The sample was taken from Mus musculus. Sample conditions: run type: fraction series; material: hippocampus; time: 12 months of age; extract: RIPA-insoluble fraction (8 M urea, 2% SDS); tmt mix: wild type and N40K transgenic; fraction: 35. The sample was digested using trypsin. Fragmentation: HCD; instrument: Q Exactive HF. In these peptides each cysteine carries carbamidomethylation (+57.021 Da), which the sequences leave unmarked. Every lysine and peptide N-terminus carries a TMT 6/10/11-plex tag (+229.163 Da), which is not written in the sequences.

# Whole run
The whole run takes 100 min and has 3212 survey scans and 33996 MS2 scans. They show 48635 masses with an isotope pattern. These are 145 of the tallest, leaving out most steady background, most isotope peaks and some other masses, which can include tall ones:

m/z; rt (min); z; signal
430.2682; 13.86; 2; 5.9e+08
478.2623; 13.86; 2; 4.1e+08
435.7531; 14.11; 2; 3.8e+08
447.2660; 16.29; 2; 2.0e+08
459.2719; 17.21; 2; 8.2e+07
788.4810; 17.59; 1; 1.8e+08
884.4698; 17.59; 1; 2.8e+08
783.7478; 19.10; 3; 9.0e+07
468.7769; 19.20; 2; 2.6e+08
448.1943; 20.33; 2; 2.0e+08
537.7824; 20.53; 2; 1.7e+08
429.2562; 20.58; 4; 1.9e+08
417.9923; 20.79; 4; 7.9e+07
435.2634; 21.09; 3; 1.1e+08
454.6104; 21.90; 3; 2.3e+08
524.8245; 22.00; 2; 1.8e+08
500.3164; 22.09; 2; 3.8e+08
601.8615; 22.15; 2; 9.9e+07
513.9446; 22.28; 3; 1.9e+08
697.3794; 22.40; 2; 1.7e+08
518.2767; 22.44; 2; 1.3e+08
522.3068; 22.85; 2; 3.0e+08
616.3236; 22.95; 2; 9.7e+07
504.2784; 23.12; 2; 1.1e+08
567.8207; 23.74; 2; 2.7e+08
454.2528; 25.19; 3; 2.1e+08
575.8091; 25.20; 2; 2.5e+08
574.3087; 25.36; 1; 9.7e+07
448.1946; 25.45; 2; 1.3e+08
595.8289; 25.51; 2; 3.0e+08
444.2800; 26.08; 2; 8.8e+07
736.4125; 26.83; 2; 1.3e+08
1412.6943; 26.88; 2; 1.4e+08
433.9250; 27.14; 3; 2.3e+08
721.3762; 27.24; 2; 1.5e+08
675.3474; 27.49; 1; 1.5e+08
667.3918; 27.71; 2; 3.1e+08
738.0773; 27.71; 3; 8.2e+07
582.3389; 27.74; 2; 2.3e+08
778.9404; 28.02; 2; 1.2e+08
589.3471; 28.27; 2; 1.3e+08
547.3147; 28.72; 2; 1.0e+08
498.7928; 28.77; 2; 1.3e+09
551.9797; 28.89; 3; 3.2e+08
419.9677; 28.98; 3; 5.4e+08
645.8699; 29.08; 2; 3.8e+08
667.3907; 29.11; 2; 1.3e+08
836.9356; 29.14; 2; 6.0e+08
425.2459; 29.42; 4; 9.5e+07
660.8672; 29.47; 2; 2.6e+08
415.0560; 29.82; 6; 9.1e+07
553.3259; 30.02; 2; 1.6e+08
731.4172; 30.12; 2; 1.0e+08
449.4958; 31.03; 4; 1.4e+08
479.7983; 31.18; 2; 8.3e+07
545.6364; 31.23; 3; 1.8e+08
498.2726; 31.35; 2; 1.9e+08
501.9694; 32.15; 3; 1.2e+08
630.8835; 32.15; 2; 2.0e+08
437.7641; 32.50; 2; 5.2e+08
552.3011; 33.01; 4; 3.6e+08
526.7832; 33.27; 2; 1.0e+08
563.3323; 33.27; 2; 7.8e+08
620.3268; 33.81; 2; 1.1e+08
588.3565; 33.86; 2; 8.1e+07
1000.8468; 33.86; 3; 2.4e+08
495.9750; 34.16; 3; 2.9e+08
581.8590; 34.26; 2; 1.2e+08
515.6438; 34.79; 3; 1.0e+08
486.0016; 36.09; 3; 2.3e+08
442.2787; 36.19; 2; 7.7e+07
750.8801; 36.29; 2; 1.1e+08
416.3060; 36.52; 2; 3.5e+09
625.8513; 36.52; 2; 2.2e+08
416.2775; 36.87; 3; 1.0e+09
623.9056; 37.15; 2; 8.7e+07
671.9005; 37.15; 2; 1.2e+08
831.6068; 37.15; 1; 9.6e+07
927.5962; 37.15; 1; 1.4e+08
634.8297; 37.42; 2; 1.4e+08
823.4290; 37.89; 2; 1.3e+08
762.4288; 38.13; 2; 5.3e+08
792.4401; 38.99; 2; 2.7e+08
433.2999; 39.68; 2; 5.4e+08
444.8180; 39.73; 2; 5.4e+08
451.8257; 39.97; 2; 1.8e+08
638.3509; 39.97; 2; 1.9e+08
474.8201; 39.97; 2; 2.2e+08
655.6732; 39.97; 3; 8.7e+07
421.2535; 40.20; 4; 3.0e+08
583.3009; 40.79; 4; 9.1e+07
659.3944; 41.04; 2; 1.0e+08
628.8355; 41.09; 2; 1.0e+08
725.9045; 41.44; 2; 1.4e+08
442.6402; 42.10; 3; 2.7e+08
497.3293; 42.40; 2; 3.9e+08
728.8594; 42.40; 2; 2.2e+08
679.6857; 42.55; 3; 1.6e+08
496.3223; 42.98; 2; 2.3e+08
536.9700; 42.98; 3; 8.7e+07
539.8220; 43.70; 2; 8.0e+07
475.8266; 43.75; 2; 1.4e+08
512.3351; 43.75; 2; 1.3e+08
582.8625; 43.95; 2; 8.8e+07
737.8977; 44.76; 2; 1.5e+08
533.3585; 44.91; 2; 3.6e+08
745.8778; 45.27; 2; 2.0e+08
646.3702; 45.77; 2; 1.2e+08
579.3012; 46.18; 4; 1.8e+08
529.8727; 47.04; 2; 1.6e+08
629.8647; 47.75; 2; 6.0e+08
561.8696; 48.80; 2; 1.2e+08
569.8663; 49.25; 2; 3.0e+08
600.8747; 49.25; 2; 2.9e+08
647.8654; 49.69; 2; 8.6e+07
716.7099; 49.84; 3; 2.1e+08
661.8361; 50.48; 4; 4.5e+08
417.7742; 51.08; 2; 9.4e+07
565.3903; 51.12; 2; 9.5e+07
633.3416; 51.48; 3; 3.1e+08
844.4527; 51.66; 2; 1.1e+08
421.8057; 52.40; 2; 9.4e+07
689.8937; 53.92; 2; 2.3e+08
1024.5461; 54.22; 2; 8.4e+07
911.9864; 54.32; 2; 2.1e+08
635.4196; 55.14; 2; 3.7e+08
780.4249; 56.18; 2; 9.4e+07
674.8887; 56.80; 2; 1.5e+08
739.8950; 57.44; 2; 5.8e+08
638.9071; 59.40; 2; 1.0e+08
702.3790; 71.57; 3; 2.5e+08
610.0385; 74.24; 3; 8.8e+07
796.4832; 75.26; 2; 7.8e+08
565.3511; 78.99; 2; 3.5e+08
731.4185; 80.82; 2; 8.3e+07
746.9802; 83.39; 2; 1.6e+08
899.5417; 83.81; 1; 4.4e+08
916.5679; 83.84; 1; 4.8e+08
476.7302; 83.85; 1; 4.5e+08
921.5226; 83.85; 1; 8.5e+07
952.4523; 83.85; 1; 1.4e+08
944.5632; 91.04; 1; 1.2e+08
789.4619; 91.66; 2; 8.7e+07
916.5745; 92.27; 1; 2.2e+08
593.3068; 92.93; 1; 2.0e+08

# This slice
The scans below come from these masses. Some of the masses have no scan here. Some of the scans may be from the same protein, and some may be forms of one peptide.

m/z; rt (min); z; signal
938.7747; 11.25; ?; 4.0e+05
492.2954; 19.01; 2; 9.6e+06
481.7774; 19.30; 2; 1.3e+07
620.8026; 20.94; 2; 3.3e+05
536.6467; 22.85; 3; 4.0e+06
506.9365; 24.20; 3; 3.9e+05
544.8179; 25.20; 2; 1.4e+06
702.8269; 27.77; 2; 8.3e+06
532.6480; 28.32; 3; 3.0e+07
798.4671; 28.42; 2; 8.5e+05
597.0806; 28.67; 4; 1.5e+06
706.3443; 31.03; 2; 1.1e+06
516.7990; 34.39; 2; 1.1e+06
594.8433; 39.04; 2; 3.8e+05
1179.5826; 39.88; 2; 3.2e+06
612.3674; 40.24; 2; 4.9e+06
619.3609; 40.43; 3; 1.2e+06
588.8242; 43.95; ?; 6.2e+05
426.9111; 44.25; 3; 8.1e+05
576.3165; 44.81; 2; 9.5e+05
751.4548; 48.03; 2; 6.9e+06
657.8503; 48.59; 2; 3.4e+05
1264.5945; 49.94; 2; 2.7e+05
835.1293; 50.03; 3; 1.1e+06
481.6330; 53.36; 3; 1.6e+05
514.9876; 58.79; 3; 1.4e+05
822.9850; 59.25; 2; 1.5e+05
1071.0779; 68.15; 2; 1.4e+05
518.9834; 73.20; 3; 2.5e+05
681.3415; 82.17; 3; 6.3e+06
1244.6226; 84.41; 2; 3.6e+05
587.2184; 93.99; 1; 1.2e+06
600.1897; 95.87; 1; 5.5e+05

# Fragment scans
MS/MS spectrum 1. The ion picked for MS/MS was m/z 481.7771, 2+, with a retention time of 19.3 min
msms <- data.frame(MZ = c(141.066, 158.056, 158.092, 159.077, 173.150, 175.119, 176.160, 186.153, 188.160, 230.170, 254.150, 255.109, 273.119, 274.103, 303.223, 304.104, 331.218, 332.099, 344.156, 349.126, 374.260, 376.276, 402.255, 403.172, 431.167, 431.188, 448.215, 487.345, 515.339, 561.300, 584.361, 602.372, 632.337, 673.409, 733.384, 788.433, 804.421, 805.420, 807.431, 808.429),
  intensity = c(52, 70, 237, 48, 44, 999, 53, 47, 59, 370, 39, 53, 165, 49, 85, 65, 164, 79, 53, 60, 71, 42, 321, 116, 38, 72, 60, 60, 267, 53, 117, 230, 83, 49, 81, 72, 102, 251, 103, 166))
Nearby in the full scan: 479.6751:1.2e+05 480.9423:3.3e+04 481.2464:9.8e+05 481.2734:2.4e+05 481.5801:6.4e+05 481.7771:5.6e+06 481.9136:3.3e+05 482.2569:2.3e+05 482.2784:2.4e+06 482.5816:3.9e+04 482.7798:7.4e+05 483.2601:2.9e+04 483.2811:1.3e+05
Marked peaks: 175.12 = y1, 230.17 = whole tag, 402.26 = b2, 515.34 = b3, 158.09 = y1-NH3, 602.37 = b4, 273.12 = y2-NH3, 331.22 = b1, 584.36 = b4-H2O, 303.22 = a1, 632.34 = y6, 788.43 = b6, 431.19 = y4-NH3, 374.26 = a2, 487.35 = a3, 448.22 = y4, 561.30 = y5, 344.16 = y3-NH3, 141.07 = internal-SA-H2O, 274.10 = internal-SAD, 673.41 = b5, 159.08 = internal-SA
Top candidate: TALSADR
Confidence in the match: 0.99
Alternatives: nothing close

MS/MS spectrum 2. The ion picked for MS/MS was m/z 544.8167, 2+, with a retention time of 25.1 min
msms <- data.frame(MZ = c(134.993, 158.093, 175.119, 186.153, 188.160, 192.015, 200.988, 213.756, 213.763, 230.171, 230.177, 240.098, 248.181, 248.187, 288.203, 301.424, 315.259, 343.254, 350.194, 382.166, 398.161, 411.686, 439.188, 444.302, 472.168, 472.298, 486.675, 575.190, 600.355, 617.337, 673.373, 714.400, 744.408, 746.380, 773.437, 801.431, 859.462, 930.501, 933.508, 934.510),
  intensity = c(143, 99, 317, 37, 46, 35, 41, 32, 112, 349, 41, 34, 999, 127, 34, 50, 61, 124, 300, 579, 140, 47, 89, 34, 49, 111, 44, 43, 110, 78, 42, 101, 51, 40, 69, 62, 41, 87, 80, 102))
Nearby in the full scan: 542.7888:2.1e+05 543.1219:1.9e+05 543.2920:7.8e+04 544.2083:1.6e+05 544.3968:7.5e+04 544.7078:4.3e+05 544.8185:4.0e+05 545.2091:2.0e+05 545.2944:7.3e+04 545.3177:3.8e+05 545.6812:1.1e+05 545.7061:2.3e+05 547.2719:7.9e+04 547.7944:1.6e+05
Marked peaks: 230.17 = whole tag, 175.12 = y1, 343.25 = b1, 472.30 = b2, 600.36 = b3, 714.40 = b4, 158.09 = y1-NH3, 617.34 = y5, 773.44 = a5, 801.43 = b5, 315.26 = a1, 746.38 = y6, 288.20 = y2, 444.30 = a2
Top candidate: LEQNSIR
Confidence in the match: 0.99
Alternatives: nothing close

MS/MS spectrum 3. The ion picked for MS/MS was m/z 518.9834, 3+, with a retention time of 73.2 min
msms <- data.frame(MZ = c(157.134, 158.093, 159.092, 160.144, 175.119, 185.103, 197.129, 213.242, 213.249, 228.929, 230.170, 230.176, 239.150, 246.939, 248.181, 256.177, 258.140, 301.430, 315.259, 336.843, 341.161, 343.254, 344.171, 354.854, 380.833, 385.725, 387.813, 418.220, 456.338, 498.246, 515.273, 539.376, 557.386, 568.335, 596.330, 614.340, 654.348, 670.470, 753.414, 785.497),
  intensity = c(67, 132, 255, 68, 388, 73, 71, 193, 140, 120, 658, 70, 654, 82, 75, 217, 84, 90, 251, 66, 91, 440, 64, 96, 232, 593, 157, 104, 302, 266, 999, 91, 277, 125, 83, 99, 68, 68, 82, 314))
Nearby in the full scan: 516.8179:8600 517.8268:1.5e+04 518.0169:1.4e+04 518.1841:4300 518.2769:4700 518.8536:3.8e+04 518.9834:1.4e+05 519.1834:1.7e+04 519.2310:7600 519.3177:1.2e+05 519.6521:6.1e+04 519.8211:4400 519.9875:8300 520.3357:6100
Marked peaks: 515.27 = y4, 230.17 = whole tag, 385.73 = y6^2+, 343.25 = b1, 175.12 = y1, 785.50 = b5, 456.34 = b2, 557.39 = b3, 498.25 = y4-NH3, 159.09 = imm(W), 315.26 = a1, 256.18 = internal-VR, 158.09 = y1-NH3, 418.22 = y3, 539.38 = b3-H2O, 341.16 = internal-PGW, 258.14 = y4^2+, 753.41 = y6-NH3, 670.47 = b4, 654.35 = y5-NH3, 344.17 = y2-NH3
Top candidate: ILTIDVRPGWR
Confidence in the match: 0.99
Alternatives: nothing close

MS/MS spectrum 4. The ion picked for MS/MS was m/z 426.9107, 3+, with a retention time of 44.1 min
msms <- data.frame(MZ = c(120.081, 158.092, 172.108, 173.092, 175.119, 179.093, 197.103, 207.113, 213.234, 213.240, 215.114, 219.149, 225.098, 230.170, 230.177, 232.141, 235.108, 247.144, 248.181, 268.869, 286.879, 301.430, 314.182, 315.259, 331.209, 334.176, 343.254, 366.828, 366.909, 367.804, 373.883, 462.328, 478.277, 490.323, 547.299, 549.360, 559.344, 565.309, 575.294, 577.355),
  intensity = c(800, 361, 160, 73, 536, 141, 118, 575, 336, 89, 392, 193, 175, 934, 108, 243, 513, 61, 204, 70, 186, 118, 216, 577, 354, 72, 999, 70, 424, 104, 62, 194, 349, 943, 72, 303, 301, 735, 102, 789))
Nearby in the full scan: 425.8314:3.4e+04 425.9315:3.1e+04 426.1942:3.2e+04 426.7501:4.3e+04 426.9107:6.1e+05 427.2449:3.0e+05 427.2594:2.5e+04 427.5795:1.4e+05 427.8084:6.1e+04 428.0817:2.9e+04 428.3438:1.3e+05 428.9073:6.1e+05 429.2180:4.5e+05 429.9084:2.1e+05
Marked peaks: 343.25 = b1, 490.32 = b2, 230.17 = whole tag, 120.08 = imm(F), 577.36 = b3, 565.31 = y5, 315.26 = a1, 207.11 = internal-FS-CO, 175.12 = y1, 235.11 = internal-FS, 215.11 = y2-NH3, 158.09 = y1-NH3, 331.21 = y3, 478.28 = y4, 549.36 = a3, 559.34 = b3-H2O, 232.14 = y2, 314.18 = y3-NH3, 462.33 = a2, 219.15 = internal-FV-CO, 225.10 = internal-SH, 197.10 = internal-SH-CO, 547.30 = y5-H2O, 334.18 = internal-SFV, 247.14 = internal-FV
Top candidate: IFSHSFVGR
Confidence in the match: 0.99
Alternatives: nothing close

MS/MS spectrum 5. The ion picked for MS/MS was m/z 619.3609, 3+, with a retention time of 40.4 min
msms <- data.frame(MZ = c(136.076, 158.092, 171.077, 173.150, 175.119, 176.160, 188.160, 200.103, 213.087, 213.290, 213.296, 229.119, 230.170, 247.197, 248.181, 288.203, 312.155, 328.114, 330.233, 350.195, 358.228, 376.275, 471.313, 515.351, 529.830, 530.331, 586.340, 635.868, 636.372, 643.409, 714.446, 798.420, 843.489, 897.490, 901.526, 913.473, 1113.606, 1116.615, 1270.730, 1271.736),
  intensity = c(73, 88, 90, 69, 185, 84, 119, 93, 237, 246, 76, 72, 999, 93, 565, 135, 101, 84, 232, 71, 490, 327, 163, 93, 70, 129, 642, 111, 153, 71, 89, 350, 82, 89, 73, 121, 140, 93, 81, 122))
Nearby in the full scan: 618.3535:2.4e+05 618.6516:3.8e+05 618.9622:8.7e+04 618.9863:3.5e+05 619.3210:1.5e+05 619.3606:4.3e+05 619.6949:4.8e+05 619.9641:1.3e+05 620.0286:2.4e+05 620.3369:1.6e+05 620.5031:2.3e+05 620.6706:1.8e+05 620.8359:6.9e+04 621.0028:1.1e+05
Marked peaks: 230.17 = whole tag, 586.34 = b3, 358.23 = b1, 798.42 = b5, 376.28 = y1, 213.09 = internal-DP, 330.23 = a1, 471.31 = b2, 636.37 = y9^2+ isotope, 1271.74 = y9 isotope, 635.87 = y9^2+, 312.16 = internal-PDV, 200.10 = internal-AQ, 515.35 = y2-NH3, 714.45 = y4-NH3, 897.49 = b6, 328.11 = internal-DPD, 843.49 = y5-NH3, 1270.73 = y9, 229.12 = internal-ID, 643.41 = y3-NH3, 529.83 = y7^2+
Top candidate: QIDPDVVEAQRK
Confidence in the match: 0.99
Alternatives: nothing close

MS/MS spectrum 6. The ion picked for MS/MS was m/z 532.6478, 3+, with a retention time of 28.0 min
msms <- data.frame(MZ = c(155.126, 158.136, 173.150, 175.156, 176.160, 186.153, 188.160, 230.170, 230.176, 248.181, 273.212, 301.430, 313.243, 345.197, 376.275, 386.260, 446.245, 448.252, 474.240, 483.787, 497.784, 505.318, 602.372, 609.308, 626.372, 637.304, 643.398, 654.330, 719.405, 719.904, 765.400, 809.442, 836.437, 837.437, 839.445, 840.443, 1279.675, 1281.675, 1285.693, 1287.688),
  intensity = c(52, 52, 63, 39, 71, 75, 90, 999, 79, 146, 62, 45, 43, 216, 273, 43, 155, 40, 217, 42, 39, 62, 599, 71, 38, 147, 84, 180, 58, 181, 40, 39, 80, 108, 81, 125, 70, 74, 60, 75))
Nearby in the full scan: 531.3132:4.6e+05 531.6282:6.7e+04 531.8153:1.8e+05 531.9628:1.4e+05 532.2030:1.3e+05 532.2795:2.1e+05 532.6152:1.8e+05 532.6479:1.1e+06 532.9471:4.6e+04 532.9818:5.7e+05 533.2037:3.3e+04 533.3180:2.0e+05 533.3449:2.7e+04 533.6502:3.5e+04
Marked peaks: 230.17 = whole tag, 602.37 = y3, 376.28 = y1, 474.24 = b2, 345.20 = b1, 446.25 = a2, 637.30 = b3, 609.31 = a3, 505.32 = y2, 497.78 = b4^2+, 626.37 = y6^2+
Top candidate: DEYKPEK
Confidence in the match: 0.99
Alternatives: nothing close

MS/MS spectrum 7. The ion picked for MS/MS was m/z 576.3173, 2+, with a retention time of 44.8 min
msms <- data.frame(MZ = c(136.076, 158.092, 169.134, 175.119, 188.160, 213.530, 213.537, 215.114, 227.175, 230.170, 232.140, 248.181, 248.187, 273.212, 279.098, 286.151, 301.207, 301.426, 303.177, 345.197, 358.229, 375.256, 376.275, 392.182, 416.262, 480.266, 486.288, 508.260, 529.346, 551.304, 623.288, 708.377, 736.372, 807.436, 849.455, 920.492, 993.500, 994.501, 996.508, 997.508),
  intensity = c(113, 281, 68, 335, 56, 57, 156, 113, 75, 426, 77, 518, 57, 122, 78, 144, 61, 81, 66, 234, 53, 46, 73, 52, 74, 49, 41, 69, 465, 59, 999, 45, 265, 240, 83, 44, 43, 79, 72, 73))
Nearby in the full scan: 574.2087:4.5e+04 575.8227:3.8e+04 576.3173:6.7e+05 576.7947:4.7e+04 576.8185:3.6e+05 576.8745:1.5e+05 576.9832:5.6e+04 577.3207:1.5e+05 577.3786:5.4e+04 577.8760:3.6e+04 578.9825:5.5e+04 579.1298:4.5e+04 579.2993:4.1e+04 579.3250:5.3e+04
Marked peaks: 623.29 = b3, 529.35 = y5, 230.17 = whole tag, 175.12 = y1, 158.09 = y1-NH3, 736.37 = b4, 807.44 = y7, 345.20 = b1, 286.15 = y3-NH3, 136.08 = imm(Y), 215.11 = y2-NH3, 849.46 = b5, 279.10 = internal-YD, 232.14 = y2, 227.18 = internal-IL, 416.26 = y4, 508.26 = b2, 303.18 = y3, 392.18 = internal-YDI, 480.27 = a2, 708.38 = a4, 920.49 = b6
Top candidate: DYDILAGR
Confidence in the match: 0.99
Alternatives: nothing close

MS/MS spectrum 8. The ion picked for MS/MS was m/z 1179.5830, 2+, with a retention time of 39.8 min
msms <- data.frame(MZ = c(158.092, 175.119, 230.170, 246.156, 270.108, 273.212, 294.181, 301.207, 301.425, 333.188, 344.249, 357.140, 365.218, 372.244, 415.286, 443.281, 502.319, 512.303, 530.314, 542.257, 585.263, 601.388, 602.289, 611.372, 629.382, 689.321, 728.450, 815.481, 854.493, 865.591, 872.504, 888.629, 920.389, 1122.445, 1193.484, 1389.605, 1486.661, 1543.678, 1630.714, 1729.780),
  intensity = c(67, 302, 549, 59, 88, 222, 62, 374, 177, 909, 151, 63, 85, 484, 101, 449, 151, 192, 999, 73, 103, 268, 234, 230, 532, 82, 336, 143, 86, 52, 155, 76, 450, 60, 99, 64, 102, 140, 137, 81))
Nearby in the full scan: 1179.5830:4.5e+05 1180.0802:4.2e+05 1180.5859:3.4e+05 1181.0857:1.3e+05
Marked peaks: 530.31 = b4, 333.19 = y3, 230.17 = whole tag, 629.38 = b5, 372.24 = b2, 920.39 = y9, 443.28 = b3, 301.21 = b1, 728.45 = b6, 175.12 = y1, 601.39 = a5, 602.29 = y6, 611.37 = b5-H2O, 273.21 = a1, 512.30 = b4-H2O, 872.50 = b8, 344.25 = a2, 502.32 = a4, 815.48 = b7, 1543.68 = y16, 1630.71 = y17, 585.26 = y6-NH3, 1486.66 = y15, 415.29 = a3, 1193.48 = y12, 270.11 = internal-PGD, 854.49 = b8-H2O, 365.22 = internal-PPVA, 689.32 = y7, 1729.78 = y18, 158.09 = y1-NH3, 1389.61 = y14, 357.14 = internal-SPGD, 294.18 = internal-PPV, 1122.45 = y11, 246.16 = y2
Top candidate: AAASVVSGPPVASDCASPGDSAR
Confidence in the match: 0.99
Alternatives: nothing close

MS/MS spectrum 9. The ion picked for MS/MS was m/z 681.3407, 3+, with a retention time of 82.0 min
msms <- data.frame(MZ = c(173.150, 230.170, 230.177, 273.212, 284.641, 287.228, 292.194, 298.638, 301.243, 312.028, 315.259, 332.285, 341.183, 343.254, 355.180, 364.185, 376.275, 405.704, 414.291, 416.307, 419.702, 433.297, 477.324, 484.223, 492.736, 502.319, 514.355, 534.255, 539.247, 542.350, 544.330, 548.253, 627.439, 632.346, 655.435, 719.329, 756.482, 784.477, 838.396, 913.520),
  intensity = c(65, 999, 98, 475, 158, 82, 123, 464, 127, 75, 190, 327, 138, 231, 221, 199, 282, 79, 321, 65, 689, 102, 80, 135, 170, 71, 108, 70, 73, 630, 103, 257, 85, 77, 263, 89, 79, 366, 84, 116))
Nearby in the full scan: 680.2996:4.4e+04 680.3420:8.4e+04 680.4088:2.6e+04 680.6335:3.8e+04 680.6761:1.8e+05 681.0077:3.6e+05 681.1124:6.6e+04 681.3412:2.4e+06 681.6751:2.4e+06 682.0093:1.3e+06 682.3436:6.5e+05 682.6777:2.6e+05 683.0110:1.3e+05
Marked peaks: no assignments
Top candidate: none found

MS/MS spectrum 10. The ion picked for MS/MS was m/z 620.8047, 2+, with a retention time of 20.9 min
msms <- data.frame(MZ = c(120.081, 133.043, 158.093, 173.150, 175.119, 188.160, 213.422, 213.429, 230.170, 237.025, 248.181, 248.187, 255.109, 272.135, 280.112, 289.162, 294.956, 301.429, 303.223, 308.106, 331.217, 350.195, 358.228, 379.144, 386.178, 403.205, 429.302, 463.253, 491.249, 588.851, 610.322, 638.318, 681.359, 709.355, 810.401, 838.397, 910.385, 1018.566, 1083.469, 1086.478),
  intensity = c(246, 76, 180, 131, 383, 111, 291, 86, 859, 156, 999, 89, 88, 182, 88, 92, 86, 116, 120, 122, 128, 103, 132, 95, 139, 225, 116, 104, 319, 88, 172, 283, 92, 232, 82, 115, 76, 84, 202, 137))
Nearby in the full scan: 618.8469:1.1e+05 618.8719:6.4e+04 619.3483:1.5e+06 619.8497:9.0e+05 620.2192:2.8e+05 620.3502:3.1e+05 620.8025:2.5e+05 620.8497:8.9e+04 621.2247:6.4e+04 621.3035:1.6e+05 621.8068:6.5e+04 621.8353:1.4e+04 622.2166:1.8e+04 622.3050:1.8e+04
Marked peaks: 230.17 = whole tag, 175.12 = y1, 491.25 = b2, 638.32 = b3, 120.08 = imm(F), 709.36 = b4, 403.21 = y3, 272.14 = y2-NH3, 158.09 = y1-NH3, 610.32 = a3, 386.18 = y3-NH3, 331.22 = b1, 308.11 = internal-CF, 303.22 = a1, 838.40 = b5, 463.25 = a2, 379.14 = internal-CFA, 681.36 = a4, 289.16 = y2, 280.11 = internal-CF-CO, 810.40 = a5, 910.39 = y7, 133.04 = imm(C(cam))
Top candidate: TCFAENNR
Confidence in the match: 0.99
Alternatives: nothing close

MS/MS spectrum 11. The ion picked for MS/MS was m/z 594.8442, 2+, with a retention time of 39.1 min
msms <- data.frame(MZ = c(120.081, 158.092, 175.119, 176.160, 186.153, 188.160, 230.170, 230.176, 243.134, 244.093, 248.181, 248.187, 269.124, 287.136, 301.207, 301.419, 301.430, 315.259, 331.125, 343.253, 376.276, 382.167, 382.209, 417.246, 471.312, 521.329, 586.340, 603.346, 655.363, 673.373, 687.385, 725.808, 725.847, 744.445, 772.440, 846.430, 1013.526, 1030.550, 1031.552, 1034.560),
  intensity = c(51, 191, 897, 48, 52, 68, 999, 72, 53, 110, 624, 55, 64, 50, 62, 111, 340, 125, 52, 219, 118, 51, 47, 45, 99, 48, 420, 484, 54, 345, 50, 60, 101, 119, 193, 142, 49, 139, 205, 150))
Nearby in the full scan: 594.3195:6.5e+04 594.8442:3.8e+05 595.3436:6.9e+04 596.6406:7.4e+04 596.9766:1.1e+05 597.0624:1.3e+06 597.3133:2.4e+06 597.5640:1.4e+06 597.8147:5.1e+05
Marked peaks: 230.17 = whole tag, 175.12 = y1, 603.35 = y5, 586.34 = b3, 673.37 = b4, 343.25 = b1, 772.44 = b5, 158.09 = y1-NH3, 846.43 = y7, 315.26 = a1, 744.45 = a5, 244.09 = internal-QD, 471.31 = b2, 655.36 = b4-H2O, 243.13 = internal-LE, 331.13 = internal-QDS, 287.14 = y2-NH3, 417.25 = y3
Top candidate: LQDSVLER
Confidence in the match: 0.99
Alternatives: nothing close

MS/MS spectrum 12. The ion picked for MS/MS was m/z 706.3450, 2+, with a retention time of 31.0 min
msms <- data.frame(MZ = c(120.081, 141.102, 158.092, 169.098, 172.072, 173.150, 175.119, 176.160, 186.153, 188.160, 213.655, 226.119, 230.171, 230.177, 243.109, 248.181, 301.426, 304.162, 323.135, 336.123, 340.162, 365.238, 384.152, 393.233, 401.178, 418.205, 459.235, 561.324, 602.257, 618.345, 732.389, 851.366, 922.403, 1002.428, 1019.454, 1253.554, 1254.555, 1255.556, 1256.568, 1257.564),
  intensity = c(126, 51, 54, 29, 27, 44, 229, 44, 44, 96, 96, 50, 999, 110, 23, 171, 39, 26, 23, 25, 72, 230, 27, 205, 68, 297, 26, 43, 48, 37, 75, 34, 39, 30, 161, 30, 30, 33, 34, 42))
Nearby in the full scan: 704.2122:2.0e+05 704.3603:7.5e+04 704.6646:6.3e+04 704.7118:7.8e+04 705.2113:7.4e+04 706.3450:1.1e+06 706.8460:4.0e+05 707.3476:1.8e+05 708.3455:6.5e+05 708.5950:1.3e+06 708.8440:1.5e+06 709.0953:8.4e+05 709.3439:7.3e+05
Marked peaks: 230.17 = whole tag, 418.21 = y3, 365.24 = a1, 175.12 = y1, 393.23 = b1, 1019.45 = y9, 120.08 = imm(F), 732.39 = b5, 340.16 = internal-PAGN, 401.18 = y3-NH3, 158.09 = y1-NH3, 141.10 = internal-PA-CO, 226.12 = internal-PAG, 602.26 = internal-PAGNFD, 561.32 = b3, 922.40 = y8, 618.35 = b4, 851.37 = y7, 1002.43 = y9-NH3, 169.10 = internal-PA, 172.07 = internal-GN, 304.16 = y2, 243.11 = internal-AGN
Top candidate: YPAGNFDNER
Confidence in the match: 0.99
Alternatives: nothing close

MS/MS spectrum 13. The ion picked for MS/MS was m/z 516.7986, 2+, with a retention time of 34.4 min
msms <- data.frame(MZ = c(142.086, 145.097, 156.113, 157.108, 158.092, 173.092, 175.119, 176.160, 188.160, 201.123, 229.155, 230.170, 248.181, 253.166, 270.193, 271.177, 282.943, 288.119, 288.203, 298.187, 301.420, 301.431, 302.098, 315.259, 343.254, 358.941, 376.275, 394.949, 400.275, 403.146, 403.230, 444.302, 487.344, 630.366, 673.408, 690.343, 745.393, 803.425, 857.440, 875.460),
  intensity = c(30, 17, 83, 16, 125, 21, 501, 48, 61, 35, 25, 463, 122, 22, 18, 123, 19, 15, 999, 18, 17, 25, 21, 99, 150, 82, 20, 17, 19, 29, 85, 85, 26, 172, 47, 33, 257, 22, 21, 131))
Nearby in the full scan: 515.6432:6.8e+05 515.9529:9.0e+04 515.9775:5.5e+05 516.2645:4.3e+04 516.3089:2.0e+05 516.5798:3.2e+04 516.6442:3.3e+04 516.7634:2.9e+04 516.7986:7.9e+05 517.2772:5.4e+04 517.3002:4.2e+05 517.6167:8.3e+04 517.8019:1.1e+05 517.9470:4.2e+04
Marked peaks: 288.20 = y2, 175.12 = y1, 230.17 = whole tag, 745.39 = b5, 630.37 = b4, 343.25 = b1, 158.09 = y1-NH3, 271.18 = y2-NH3, 315.26 = a1, 444.30 = b2, 403.23 = y3, 690.34 = y6, 403.15 = internal-TADD, 487.34 = a3, 302.10 = internal-ADD, 173.09 = internal-TA, 270.19 = y2-H2O, 145.10 = internal-TA-CO, 157.11 = y1-H2O, 288.12 = internal-TAD
Top candidate: LTADDLR
Confidence in the match: 0.95
Alternatives: nothing close

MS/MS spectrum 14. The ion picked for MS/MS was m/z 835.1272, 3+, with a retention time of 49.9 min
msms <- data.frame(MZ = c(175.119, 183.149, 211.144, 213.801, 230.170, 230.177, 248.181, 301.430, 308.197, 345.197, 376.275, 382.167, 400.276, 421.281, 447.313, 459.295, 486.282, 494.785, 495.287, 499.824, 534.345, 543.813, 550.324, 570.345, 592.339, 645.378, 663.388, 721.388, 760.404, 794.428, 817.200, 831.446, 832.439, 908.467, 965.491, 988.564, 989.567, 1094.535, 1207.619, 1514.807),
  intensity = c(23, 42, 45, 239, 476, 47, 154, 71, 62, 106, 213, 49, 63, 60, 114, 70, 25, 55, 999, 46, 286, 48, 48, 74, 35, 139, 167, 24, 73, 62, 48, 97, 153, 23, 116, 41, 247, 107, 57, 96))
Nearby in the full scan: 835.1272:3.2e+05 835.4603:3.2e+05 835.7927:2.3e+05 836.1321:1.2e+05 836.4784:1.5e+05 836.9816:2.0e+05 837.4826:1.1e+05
Marked peaks: 495.29 = b5^2+, 230.17 = whole tag, 534.35 = y3, 989.57 = b5, 376.28 = y1, 663.39 = y4, 645.38 = y4-H2O, 965.49 = y7, 447.31 = y2, 1094.54 = y8, 345.20 = b1, 1514.81 = y12, 308.20 = internal-PPI, 794.43 = y5, 421.28 = internal-PPII, 1207.62 = y9, 543.81 = b6^2+, 550.32 = internal-PPIIE, 211.14 = internal-PI, 183.15 = internal-PI-CO, 592.34 = b7^2+, 486.28 = b5-H2O^2+, 908.47 = y6
Top candidate: DAKTDPPIIEGNMESAK
Confidence in the match: 0.99
Alternatives: nothing close

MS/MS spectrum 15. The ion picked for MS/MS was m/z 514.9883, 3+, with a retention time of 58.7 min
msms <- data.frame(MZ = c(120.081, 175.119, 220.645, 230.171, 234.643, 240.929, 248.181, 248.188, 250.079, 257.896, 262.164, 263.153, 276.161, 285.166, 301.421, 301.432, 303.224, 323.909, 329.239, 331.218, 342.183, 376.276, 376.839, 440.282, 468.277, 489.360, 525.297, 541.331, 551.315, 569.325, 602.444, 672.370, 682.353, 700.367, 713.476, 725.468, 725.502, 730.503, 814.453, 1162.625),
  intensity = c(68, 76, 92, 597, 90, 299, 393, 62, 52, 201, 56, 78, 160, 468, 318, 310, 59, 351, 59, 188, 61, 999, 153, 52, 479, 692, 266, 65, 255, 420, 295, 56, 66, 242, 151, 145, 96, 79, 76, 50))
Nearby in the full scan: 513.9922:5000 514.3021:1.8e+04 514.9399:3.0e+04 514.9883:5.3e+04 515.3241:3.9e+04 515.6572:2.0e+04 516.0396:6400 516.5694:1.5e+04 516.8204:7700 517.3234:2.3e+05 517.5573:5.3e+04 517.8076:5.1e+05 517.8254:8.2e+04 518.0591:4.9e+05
Marked peaks: 376.28 = y1, 489.36 = y2, 230.17 = whole tag, 468.28 = b2, 285.17 = b3^2+, 569.33 = b3, 602.44 = y3, 551.32 = b3-H2O, 700.37 = b4, 331.22 = b1, 276.16 = b3-H2O^2+, 713.48 = y4-NH3, 234.64 = b2^2+, 730.50 = y4, 682.35 = b4-H2O, 541.33 = a3, 303.22 = a1, 672.37 = a4, 440.28 = a2
Top candidate: THTMLQLIK
Confidence in the match: 0.99
Alternatives: nothing close

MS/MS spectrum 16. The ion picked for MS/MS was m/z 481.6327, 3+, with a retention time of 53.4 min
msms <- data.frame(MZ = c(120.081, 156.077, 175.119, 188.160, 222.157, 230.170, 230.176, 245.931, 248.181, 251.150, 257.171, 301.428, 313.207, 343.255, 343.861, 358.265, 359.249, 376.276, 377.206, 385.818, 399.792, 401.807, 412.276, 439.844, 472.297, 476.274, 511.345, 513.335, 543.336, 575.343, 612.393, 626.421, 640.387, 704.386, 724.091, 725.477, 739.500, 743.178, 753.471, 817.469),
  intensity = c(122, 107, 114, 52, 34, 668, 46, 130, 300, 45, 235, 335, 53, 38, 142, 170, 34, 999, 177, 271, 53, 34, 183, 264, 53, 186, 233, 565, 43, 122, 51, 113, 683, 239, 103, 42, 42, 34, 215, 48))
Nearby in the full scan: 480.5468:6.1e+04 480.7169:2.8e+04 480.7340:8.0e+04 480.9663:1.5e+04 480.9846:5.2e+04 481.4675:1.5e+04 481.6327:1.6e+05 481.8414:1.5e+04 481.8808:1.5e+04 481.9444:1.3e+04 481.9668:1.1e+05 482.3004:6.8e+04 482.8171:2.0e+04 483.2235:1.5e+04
Marked peaks: 376.28 = y1, 640.39 = b4-CH4SO, 230.17 = whole tag, 513.34 = y2, 704.39 = b4, 257.17 = y2^2+, 511.35 = b3-CH4SO, 753.47 = b5-CH4SO, 476.27 = b2, 412.28 = b2-CH4SO, 377.21 = b1, 358.27 = y1-H2O, 575.34 = b3, 626.42 = y3, 817.47 = b5, 739.50 = y4, 359.25 = y1-NH3
Top candidate: M[Oxidation]VVELLHK
Confidence in the match: 0.99
Alternatives: nothing close

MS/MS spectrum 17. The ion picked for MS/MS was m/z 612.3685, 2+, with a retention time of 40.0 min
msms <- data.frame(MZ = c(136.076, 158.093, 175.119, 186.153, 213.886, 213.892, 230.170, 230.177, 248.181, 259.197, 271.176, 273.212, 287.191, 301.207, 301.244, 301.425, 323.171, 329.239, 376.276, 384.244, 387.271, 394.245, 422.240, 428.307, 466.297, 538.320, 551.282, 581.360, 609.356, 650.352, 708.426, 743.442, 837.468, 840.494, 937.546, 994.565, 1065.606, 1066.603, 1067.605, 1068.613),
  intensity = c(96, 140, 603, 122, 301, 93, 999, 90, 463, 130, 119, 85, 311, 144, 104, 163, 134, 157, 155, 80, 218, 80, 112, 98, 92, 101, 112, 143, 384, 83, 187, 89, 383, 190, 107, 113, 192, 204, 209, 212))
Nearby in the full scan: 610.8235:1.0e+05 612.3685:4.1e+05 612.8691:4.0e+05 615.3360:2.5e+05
Marked peaks: 230.17 = whole tag, 175.12 = y1, 609.36 = b5, 837.47 = b7, 287.19 = b1, 387.27 = y3, 840.49 = y8, 708.43 = b6, 581.36 = a5, 158.09 = y1-NH3, 323.17 = internal-PPGA, 259.20 = a1, 271.18 = y2-NH3, 422.24 = internal-PPGAV, 551.28 = internal-PPGAVE, 937.55 = y9, 538.32 = b4, 743.44 = y7, 384.24 = b2
Top candidate: GPPGAVEVIR
Confidence in the match: 0.99
Alternatives: nothing close

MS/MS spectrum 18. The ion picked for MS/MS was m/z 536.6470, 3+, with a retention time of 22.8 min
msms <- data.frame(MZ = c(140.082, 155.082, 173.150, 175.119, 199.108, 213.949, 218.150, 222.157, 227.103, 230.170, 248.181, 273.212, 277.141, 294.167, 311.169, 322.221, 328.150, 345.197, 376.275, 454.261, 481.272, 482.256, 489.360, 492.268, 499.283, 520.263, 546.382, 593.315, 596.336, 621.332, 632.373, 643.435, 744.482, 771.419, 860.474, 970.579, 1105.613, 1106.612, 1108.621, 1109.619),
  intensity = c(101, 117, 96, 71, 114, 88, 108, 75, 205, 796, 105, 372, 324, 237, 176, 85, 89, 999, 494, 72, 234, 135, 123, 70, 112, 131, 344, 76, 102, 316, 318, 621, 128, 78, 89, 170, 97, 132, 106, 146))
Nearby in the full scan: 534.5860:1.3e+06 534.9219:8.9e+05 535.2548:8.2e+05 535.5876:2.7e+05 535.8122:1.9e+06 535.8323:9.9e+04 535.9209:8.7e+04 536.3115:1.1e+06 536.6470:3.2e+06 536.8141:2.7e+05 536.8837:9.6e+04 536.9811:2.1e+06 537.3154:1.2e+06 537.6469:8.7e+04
Marked peaks: 345.20 = b1, 230.17 = whole tag, 643.44 = y4, 376.28 = y1, 546.38 = y3, 632.37 = y9^2+, 621.33 = b3-NH3, 294.17 = internal-HR, 227.10 = internal-PE, 311.17 = b3-NH3^2+, 970.58 = y7, 482.26 = b2, 520.26 = internal-HRPE, 744.48 = y5, 489.36 = y2, 155.08 = internal-PG, 199.11 = internal-TP, 328.15 = internal-PET, 322.22 = y4^2+, 454.26 = a2
Top candidate: DHRPETPGIK
Confidence in the match: 0.99
Alternatives: nothing close

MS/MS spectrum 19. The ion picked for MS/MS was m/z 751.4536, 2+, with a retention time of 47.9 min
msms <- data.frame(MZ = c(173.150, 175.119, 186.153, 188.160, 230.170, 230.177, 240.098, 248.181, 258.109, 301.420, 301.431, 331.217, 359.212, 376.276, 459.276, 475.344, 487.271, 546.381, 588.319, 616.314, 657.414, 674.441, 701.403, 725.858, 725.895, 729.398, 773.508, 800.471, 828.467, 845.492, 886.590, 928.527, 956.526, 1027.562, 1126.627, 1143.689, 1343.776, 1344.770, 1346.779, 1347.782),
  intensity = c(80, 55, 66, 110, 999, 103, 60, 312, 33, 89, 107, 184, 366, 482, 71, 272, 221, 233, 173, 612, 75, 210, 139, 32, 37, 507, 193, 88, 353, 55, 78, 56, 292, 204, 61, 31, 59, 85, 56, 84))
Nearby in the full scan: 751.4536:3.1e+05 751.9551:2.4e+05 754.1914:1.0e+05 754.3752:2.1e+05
Marked peaks: 230.17 = whole tag, 616.31 = b3, 729.40 = b4, 376.28 = y1, 359.21 = b1, 828.47 = b5, 956.53 = b6, 475.34 = y2, 546.38 = y3, 487.27 = b2, 674.44 = y4, 1027.56 = b7, 773.51 = y5, 331.22 = a1, 588.32 = a3, 701.40 = a4, 800.47 = a5, 886.59 = y6, 657.41 = y4-NH3, 459.28 = a2, 1126.63 = b8, 240.10 = internal-QE-H2O, 928.53 = a6, 258.11 = internal-QE, 1143.69 = y8
Top candidate: EQELVQAVK
Confidence in the match: 0.99
Alternatives: nothing close

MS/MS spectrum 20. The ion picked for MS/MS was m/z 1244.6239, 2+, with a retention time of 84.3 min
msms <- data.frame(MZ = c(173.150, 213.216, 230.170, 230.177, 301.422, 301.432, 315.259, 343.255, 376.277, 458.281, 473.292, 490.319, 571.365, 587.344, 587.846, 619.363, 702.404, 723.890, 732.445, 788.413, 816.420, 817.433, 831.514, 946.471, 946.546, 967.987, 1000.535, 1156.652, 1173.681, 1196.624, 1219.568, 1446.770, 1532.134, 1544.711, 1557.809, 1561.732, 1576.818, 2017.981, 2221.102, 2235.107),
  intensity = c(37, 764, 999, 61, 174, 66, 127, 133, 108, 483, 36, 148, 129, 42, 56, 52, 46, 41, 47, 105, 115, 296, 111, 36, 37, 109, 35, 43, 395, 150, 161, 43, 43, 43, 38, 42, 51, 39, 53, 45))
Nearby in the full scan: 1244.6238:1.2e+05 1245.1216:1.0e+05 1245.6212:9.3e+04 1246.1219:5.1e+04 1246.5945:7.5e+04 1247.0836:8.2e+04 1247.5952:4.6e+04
Marked peaks: no assignments
Top candidate: unassigned

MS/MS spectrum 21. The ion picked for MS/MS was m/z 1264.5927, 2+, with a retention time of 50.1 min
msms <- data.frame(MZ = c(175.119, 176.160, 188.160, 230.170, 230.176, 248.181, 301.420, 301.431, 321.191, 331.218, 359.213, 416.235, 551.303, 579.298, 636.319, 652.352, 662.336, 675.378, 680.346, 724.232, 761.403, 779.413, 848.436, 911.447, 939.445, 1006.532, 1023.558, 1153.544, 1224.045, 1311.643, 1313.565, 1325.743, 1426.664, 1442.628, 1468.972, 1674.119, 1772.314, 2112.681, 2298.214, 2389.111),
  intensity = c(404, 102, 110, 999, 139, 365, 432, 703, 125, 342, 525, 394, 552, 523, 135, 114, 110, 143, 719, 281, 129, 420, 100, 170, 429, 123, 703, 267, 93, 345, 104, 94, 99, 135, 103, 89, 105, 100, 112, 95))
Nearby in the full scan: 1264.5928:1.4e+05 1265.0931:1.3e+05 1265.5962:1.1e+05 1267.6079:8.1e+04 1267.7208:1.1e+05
Marked peaks: 230.17 = whole tag, 680.35 = b4, 1023.56 = y10-CH4SO, 551.30 = a3, 359.21 = b1, 579.30 = b3, 939.45 = b6, 779.41 = b5, 175.12 = y1, 416.24 = b2, 1311.64 = y12-CH4SO, 331.22 = a1, 1153.54 = b8, 911.45 = a6, 675.38 = y6, 761.40 = b5-H2O, 652.35 = a4, 662.34 = b4-H2O, 1313.57 = b9
Top candidate: EGYTVCVDCQPPAM[Oxidation]NSVSLR
Confidence in the match: 0.99
Alternatives: nothing close

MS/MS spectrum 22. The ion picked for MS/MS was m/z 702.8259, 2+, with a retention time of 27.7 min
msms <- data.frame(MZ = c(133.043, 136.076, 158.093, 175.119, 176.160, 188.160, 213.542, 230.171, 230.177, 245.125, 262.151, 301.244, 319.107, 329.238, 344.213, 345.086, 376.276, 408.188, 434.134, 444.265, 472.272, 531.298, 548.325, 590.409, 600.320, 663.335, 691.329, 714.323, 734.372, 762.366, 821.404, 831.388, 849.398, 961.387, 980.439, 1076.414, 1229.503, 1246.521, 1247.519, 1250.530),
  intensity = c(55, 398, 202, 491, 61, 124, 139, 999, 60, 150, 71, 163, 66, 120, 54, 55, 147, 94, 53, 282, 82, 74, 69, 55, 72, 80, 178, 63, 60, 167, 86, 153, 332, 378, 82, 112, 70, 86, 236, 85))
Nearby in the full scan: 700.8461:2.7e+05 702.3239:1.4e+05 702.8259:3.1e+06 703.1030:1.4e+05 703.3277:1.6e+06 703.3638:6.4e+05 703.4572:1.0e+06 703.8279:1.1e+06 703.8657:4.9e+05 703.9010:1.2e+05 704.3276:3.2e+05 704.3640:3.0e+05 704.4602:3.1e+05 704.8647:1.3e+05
Marked peaks: 230.17 = whole tag, 175.12 = y1, 136.08 = imm(Y), 961.39 = y8, 849.40 = b6, 444.27 = b2, 158.09 = y1-NH3, 691.33 = b4, 762.37 = b5, 301.24 = a1, 831.39 = b6-H2O, 245.13 = y2-NH3, 329.24 = b1, 1076.41 = y9, 408.19 = y3-NH3, 821.40 = a6, 980.44 = b7, 663.34 = a4, 531.30 = b3, 262.15 = y2, 319.11 = internal-SCA, 714.32 = y6, 734.37 = a5, 133.04 = imm(C(cam)), 434.13 = internal-DSCA
Top candidate: VDSCASMYSR
Confidence in the match: 0.99
Alternatives: nothing close

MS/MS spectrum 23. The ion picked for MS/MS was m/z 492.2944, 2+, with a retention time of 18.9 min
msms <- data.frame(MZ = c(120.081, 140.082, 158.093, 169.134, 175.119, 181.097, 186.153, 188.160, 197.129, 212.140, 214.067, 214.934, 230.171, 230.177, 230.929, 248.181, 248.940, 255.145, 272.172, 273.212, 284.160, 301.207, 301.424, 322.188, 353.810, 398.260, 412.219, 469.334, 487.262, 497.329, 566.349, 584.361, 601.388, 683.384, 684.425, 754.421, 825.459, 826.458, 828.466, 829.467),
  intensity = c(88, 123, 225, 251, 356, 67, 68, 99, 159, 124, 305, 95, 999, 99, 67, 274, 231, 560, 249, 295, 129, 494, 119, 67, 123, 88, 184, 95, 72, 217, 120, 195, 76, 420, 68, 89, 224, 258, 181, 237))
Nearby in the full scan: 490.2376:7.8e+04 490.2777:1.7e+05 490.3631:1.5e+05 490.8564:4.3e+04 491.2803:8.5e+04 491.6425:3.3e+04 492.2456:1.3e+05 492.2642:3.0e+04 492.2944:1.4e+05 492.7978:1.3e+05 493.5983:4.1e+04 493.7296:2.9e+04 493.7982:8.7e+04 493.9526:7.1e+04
Marked peaks: 230.17 = whole tag, 255.15 = y2-NH3, 301.21 = b1, 683.38 = y6, 175.12 = y1, 273.21 = a1, 169.13 = internal-PV-CO, 272.17 = y2, 158.09 = y1-NH3, 497.33 = b3, 584.36 = b4, 412.22 = internal-PVSQ, 197.13 = internal-PV, 284.16 = internal-PVS, 566.35 = b4-H2O, 469.33 = a3, 398.26 = b2, 487.26 = y4
Top candidate: APVSQPR
Confidence in the match: 0.99
Alternatives: nothing close

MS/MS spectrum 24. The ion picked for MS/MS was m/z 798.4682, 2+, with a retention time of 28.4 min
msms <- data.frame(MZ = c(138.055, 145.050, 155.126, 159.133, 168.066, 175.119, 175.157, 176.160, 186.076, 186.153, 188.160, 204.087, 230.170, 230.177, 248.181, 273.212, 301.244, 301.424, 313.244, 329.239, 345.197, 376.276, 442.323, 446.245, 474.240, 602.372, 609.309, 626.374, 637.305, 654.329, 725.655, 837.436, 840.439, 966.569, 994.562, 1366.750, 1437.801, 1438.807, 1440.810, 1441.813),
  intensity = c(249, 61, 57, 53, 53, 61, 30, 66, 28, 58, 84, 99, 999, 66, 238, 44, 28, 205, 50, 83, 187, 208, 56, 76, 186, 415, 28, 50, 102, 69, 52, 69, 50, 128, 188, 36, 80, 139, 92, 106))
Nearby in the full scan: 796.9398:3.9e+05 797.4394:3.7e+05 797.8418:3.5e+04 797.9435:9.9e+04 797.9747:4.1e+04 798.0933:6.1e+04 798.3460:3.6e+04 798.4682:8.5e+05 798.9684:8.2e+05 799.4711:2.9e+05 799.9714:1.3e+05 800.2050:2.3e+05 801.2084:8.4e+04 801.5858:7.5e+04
The same neutral mass as scan 6, at another charge and at about the same time. The peaks in common include that scan's b1, b2, b3, y1, y3 and y6^2+.
Marked peaks: 230.17 = whole tag, 602.37 = y3, 376.28 = y1, 994.56 = b4, 345.20 = b1, 474.24 = b2, 966.57 = a4, 637.31 = b3, 446.25 = a2, 626.37 = y6^2+, 609.31 = a3
Top candidate: DEYKPEK
Confidence in the match: 0.95
Alternatives: nothing close

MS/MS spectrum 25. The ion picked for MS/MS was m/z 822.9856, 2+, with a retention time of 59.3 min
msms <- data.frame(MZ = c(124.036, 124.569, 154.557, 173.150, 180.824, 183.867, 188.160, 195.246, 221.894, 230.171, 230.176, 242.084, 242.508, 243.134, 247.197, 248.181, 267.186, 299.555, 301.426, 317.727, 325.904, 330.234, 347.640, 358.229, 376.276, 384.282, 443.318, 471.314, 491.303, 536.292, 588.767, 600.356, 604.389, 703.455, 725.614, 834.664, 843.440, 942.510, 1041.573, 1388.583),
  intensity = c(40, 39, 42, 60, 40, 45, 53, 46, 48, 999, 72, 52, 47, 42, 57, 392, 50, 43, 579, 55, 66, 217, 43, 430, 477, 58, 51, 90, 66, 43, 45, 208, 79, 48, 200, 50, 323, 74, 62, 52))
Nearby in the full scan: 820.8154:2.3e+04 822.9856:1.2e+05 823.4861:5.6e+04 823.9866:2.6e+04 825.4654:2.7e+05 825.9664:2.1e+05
Marked peaks: 230.17 = whole tag, 376.28 = y1, 358.23 = b1, 843.44 = b6, 330.23 = a1, 600.36 = b3, 471.31 = b2, 604.39 = y3, 942.51 = b7, 491.30 = y2, 1041.57 = b8, 443.32 = a2, 703.46 = y4
Top candidate: QLEAGDVVLDK
Confidence in the match: 0.99
Alternatives: nothing close

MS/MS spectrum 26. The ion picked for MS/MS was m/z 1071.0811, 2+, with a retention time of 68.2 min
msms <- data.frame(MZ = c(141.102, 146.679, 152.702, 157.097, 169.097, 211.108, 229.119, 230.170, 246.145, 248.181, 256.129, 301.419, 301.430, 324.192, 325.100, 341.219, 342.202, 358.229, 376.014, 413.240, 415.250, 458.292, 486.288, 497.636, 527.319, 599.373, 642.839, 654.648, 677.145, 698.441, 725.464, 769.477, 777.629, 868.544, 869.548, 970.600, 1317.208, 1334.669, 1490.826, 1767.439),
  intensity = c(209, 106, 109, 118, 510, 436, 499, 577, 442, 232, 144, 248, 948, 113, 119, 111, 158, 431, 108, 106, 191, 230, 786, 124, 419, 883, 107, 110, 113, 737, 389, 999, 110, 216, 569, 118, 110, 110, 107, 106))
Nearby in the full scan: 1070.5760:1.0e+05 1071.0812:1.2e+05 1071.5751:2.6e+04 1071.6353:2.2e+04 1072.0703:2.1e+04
Marked peaks: no assignments
Top candidate: unknown

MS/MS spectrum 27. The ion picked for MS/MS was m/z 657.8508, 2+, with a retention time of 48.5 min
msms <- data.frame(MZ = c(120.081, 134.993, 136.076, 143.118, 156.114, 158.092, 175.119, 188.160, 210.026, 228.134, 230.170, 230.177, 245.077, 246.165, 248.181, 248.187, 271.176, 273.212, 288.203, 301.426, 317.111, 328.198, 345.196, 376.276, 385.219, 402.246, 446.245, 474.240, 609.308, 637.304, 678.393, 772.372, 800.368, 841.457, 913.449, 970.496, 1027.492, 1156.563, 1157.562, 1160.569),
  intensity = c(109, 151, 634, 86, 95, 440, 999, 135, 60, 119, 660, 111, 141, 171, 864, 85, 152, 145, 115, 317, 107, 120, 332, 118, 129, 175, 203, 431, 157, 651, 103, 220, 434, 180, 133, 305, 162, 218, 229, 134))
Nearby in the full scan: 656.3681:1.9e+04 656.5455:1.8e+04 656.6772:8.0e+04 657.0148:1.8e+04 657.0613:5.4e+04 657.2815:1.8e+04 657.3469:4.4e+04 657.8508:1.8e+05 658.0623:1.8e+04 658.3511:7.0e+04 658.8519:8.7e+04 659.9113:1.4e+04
Marked peaks: 175.12 = y1, 230.17 = whole tag, 637.30 = b3, 136.08 = imm(Y), 158.09 = y1-NH3, 800.37 = b4, 474.24 = b2, 345.20 = b1, 970.50 = y8, 772.37 = a4, 446.25 = a2, 841.46 = y7, 402.25 = y4, 1027.49 = b7, 609.31 = a3, 271.18 = y2-NH3, 913.45 = b5, 385.22 = y4-NH3, 328.20 = y3-NH3, 228.13 = internal-LGG, 288.20 = y2, 678.39 = y6
Top candidate: DEYYLGGLR
Confidence in the match: 0.99
Alternatives: nothing close

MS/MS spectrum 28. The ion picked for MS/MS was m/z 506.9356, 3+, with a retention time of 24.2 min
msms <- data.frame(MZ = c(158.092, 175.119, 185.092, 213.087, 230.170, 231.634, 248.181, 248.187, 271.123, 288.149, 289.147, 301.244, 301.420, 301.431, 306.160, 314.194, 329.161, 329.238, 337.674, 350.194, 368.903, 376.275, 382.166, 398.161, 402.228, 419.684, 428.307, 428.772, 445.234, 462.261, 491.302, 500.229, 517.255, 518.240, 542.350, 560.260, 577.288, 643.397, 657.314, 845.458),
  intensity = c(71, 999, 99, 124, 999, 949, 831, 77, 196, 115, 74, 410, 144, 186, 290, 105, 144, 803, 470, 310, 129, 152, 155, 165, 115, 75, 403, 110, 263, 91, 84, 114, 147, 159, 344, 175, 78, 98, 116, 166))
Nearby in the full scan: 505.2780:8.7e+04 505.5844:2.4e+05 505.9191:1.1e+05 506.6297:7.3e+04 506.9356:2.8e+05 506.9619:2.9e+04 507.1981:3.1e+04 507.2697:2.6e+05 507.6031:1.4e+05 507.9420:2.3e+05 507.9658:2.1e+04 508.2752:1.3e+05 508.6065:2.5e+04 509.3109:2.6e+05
Marked peaks: 175.12 = y1, 230.17 = whole tag, 231.63 = y3^2+, 329.24 = b1, 337.67 = y5^2+, 301.24 = a1, 428.31 = b2, 542.35 = b3, 445.23 = y3-NH3, 560.26 = y4-NH3, 845.46 = b6, 329.16 = y5-NH3^2+, 213.09 = internal-DP, 657.31 = y5-NH3, 288.15 = internal-MR, 500.23 = internal-PDMR, 314.19 = y2-NH3, 185.09 = internal-DP-CO, 643.40 = b4, 462.26 = y3, 577.29 = y4, 289.15 = y4^2+, 158.09 = y1-NH3
Top candidate: VVNTSDPDMRR
Confidence in the match: 0.99
Alternatives: nothing close

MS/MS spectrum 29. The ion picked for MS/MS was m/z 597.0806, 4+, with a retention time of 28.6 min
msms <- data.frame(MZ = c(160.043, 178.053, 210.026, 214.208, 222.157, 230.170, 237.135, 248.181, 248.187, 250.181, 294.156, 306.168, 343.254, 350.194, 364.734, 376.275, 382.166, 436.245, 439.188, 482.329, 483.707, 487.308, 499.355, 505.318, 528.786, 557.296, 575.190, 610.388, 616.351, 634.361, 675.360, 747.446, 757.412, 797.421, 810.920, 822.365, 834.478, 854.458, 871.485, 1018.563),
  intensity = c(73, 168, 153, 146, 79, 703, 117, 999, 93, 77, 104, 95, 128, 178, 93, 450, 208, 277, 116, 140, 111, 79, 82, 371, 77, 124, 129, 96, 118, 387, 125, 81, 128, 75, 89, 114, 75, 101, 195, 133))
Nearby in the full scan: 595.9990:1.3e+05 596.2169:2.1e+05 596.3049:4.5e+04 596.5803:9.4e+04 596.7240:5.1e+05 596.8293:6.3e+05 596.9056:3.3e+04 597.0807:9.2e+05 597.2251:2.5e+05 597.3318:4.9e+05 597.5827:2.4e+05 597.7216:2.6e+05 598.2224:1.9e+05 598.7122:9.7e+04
Marked peaks: 230.17 = whole tag, 376.28 = y1, 634.36 = y3, 505.32 = y2, 436.25 = b5^2+, 871.49 = b5, 482.33 = b2-NH3, 1018.56 = y7, 343.25 = b1, 757.41 = y12^2+, 675.36 = b10-NH3^2+, 557.30 = b8^2+, 616.35 = y3-H2O, 854.46 = b5-NH3, 610.39 = b3-NH3, 810.92 = b13-NH3^2+, 499.36 = b2, 747.45 = y4, 487.31 = y2-H2O, 250.18 = b2^2+, 528.79 = b7^2+, 834.48 = y5
Top candidate: IRQEDGQGPRPSSIEEK selected as M+1
Confidence in the match: 0.99
Alternatives: nothing close

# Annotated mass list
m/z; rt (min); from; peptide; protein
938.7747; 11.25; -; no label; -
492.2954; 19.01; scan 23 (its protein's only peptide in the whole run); APVSQPR; G3bp2 (rests on one peptide)
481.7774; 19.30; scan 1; TALSADR; Myo1c (or a close relative)
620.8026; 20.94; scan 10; TCFAENNR; Cntn1
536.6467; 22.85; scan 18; DHRPETPGIK; Psd3
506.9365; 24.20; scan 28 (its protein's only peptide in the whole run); VVNTSDPDMRR; Emc7 (rests on one peptide)
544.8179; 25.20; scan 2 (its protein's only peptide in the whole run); LEQNSIR; Slit2 (rests on one peptide)
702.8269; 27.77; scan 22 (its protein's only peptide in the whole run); VDSCASMYSR; Ap3d1 (rests on one peptide)
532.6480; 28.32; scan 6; DEYKPEK; Psd3
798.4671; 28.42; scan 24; DEYKPEK; Psd3
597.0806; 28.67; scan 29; IRQEDGQGPRPSSIEEK selected as M+1; Caskin1
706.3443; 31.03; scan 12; YPAGNFDNER; Nrxn2
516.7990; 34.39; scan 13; LTADDLR; -
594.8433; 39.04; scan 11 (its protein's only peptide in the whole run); LQDSVLER; Golph3l (rests on one peptide)
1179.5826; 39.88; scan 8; AAASVVSGPPVASDCASPGDSAR; Caskin1
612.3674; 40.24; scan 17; GPPGAVEVIR; Nrxn2
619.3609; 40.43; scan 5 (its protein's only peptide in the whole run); QIDPDVVEAQRK; Vcpip1 (rests on one peptide)
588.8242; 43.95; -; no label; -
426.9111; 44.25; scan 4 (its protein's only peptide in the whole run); IFSHSFVGR; Mtmr10 (rests on one peptide)
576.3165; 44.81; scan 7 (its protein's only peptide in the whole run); DYDILAGR; Tenm3 (rests on one peptide)
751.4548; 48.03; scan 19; EQELVQAVK; Caskin1
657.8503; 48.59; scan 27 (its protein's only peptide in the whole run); DEYYLGGLR; Pex10 (rests on one peptide)
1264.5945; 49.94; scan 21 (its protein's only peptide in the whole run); EGYTVCVDCQPPAM[Oxidation]NSVSLR; Sbspon (rests on one peptide)
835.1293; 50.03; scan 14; DAKTDPPIIEGNMESAK; Cntn1
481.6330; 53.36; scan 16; M[Oxidation]VVELLHK; Ank1
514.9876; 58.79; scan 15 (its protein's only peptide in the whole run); THTMLQLIK; Garre1 (rests on one peptide)
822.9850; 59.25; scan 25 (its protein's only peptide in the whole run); QLEAGDVVLDK; Airim (rests on one peptide)
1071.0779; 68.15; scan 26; no label; -
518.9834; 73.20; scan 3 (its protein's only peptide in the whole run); ILTIDVRPGWR; Dnajb13 (rests on one peptide)
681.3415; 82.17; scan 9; no label; -
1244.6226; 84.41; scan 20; no label; -
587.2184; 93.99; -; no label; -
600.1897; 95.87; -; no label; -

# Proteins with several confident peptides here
- Scans 6, 18 and 24: 2 peptides of PH and SEC7 domain-containing protein 3 (Psd3, Q2PFD7). These scans cover residues 818-824 and 1024-1033 of its 1037 residues.
- Scans 8, 19 and 29: 3 peptides of Caskin-1 (Caskin1, Q6P9K8). These scans cover residues 4-12, 1347-1369 and 1390-1406 of its 1431 residues.
- Scans 10 and 14: 2 peptides of Contactin-1 (Cntn1, P12960). These scans cover residues 483-490 and 653-669 of its 1020 residues.
- Scans 12 and 17: 2 peptides of Neurexin-2 (Nrxn2, E9Q7X7). These scans cover residues 1250-1259 and 1619-1628 of its 1710 residues.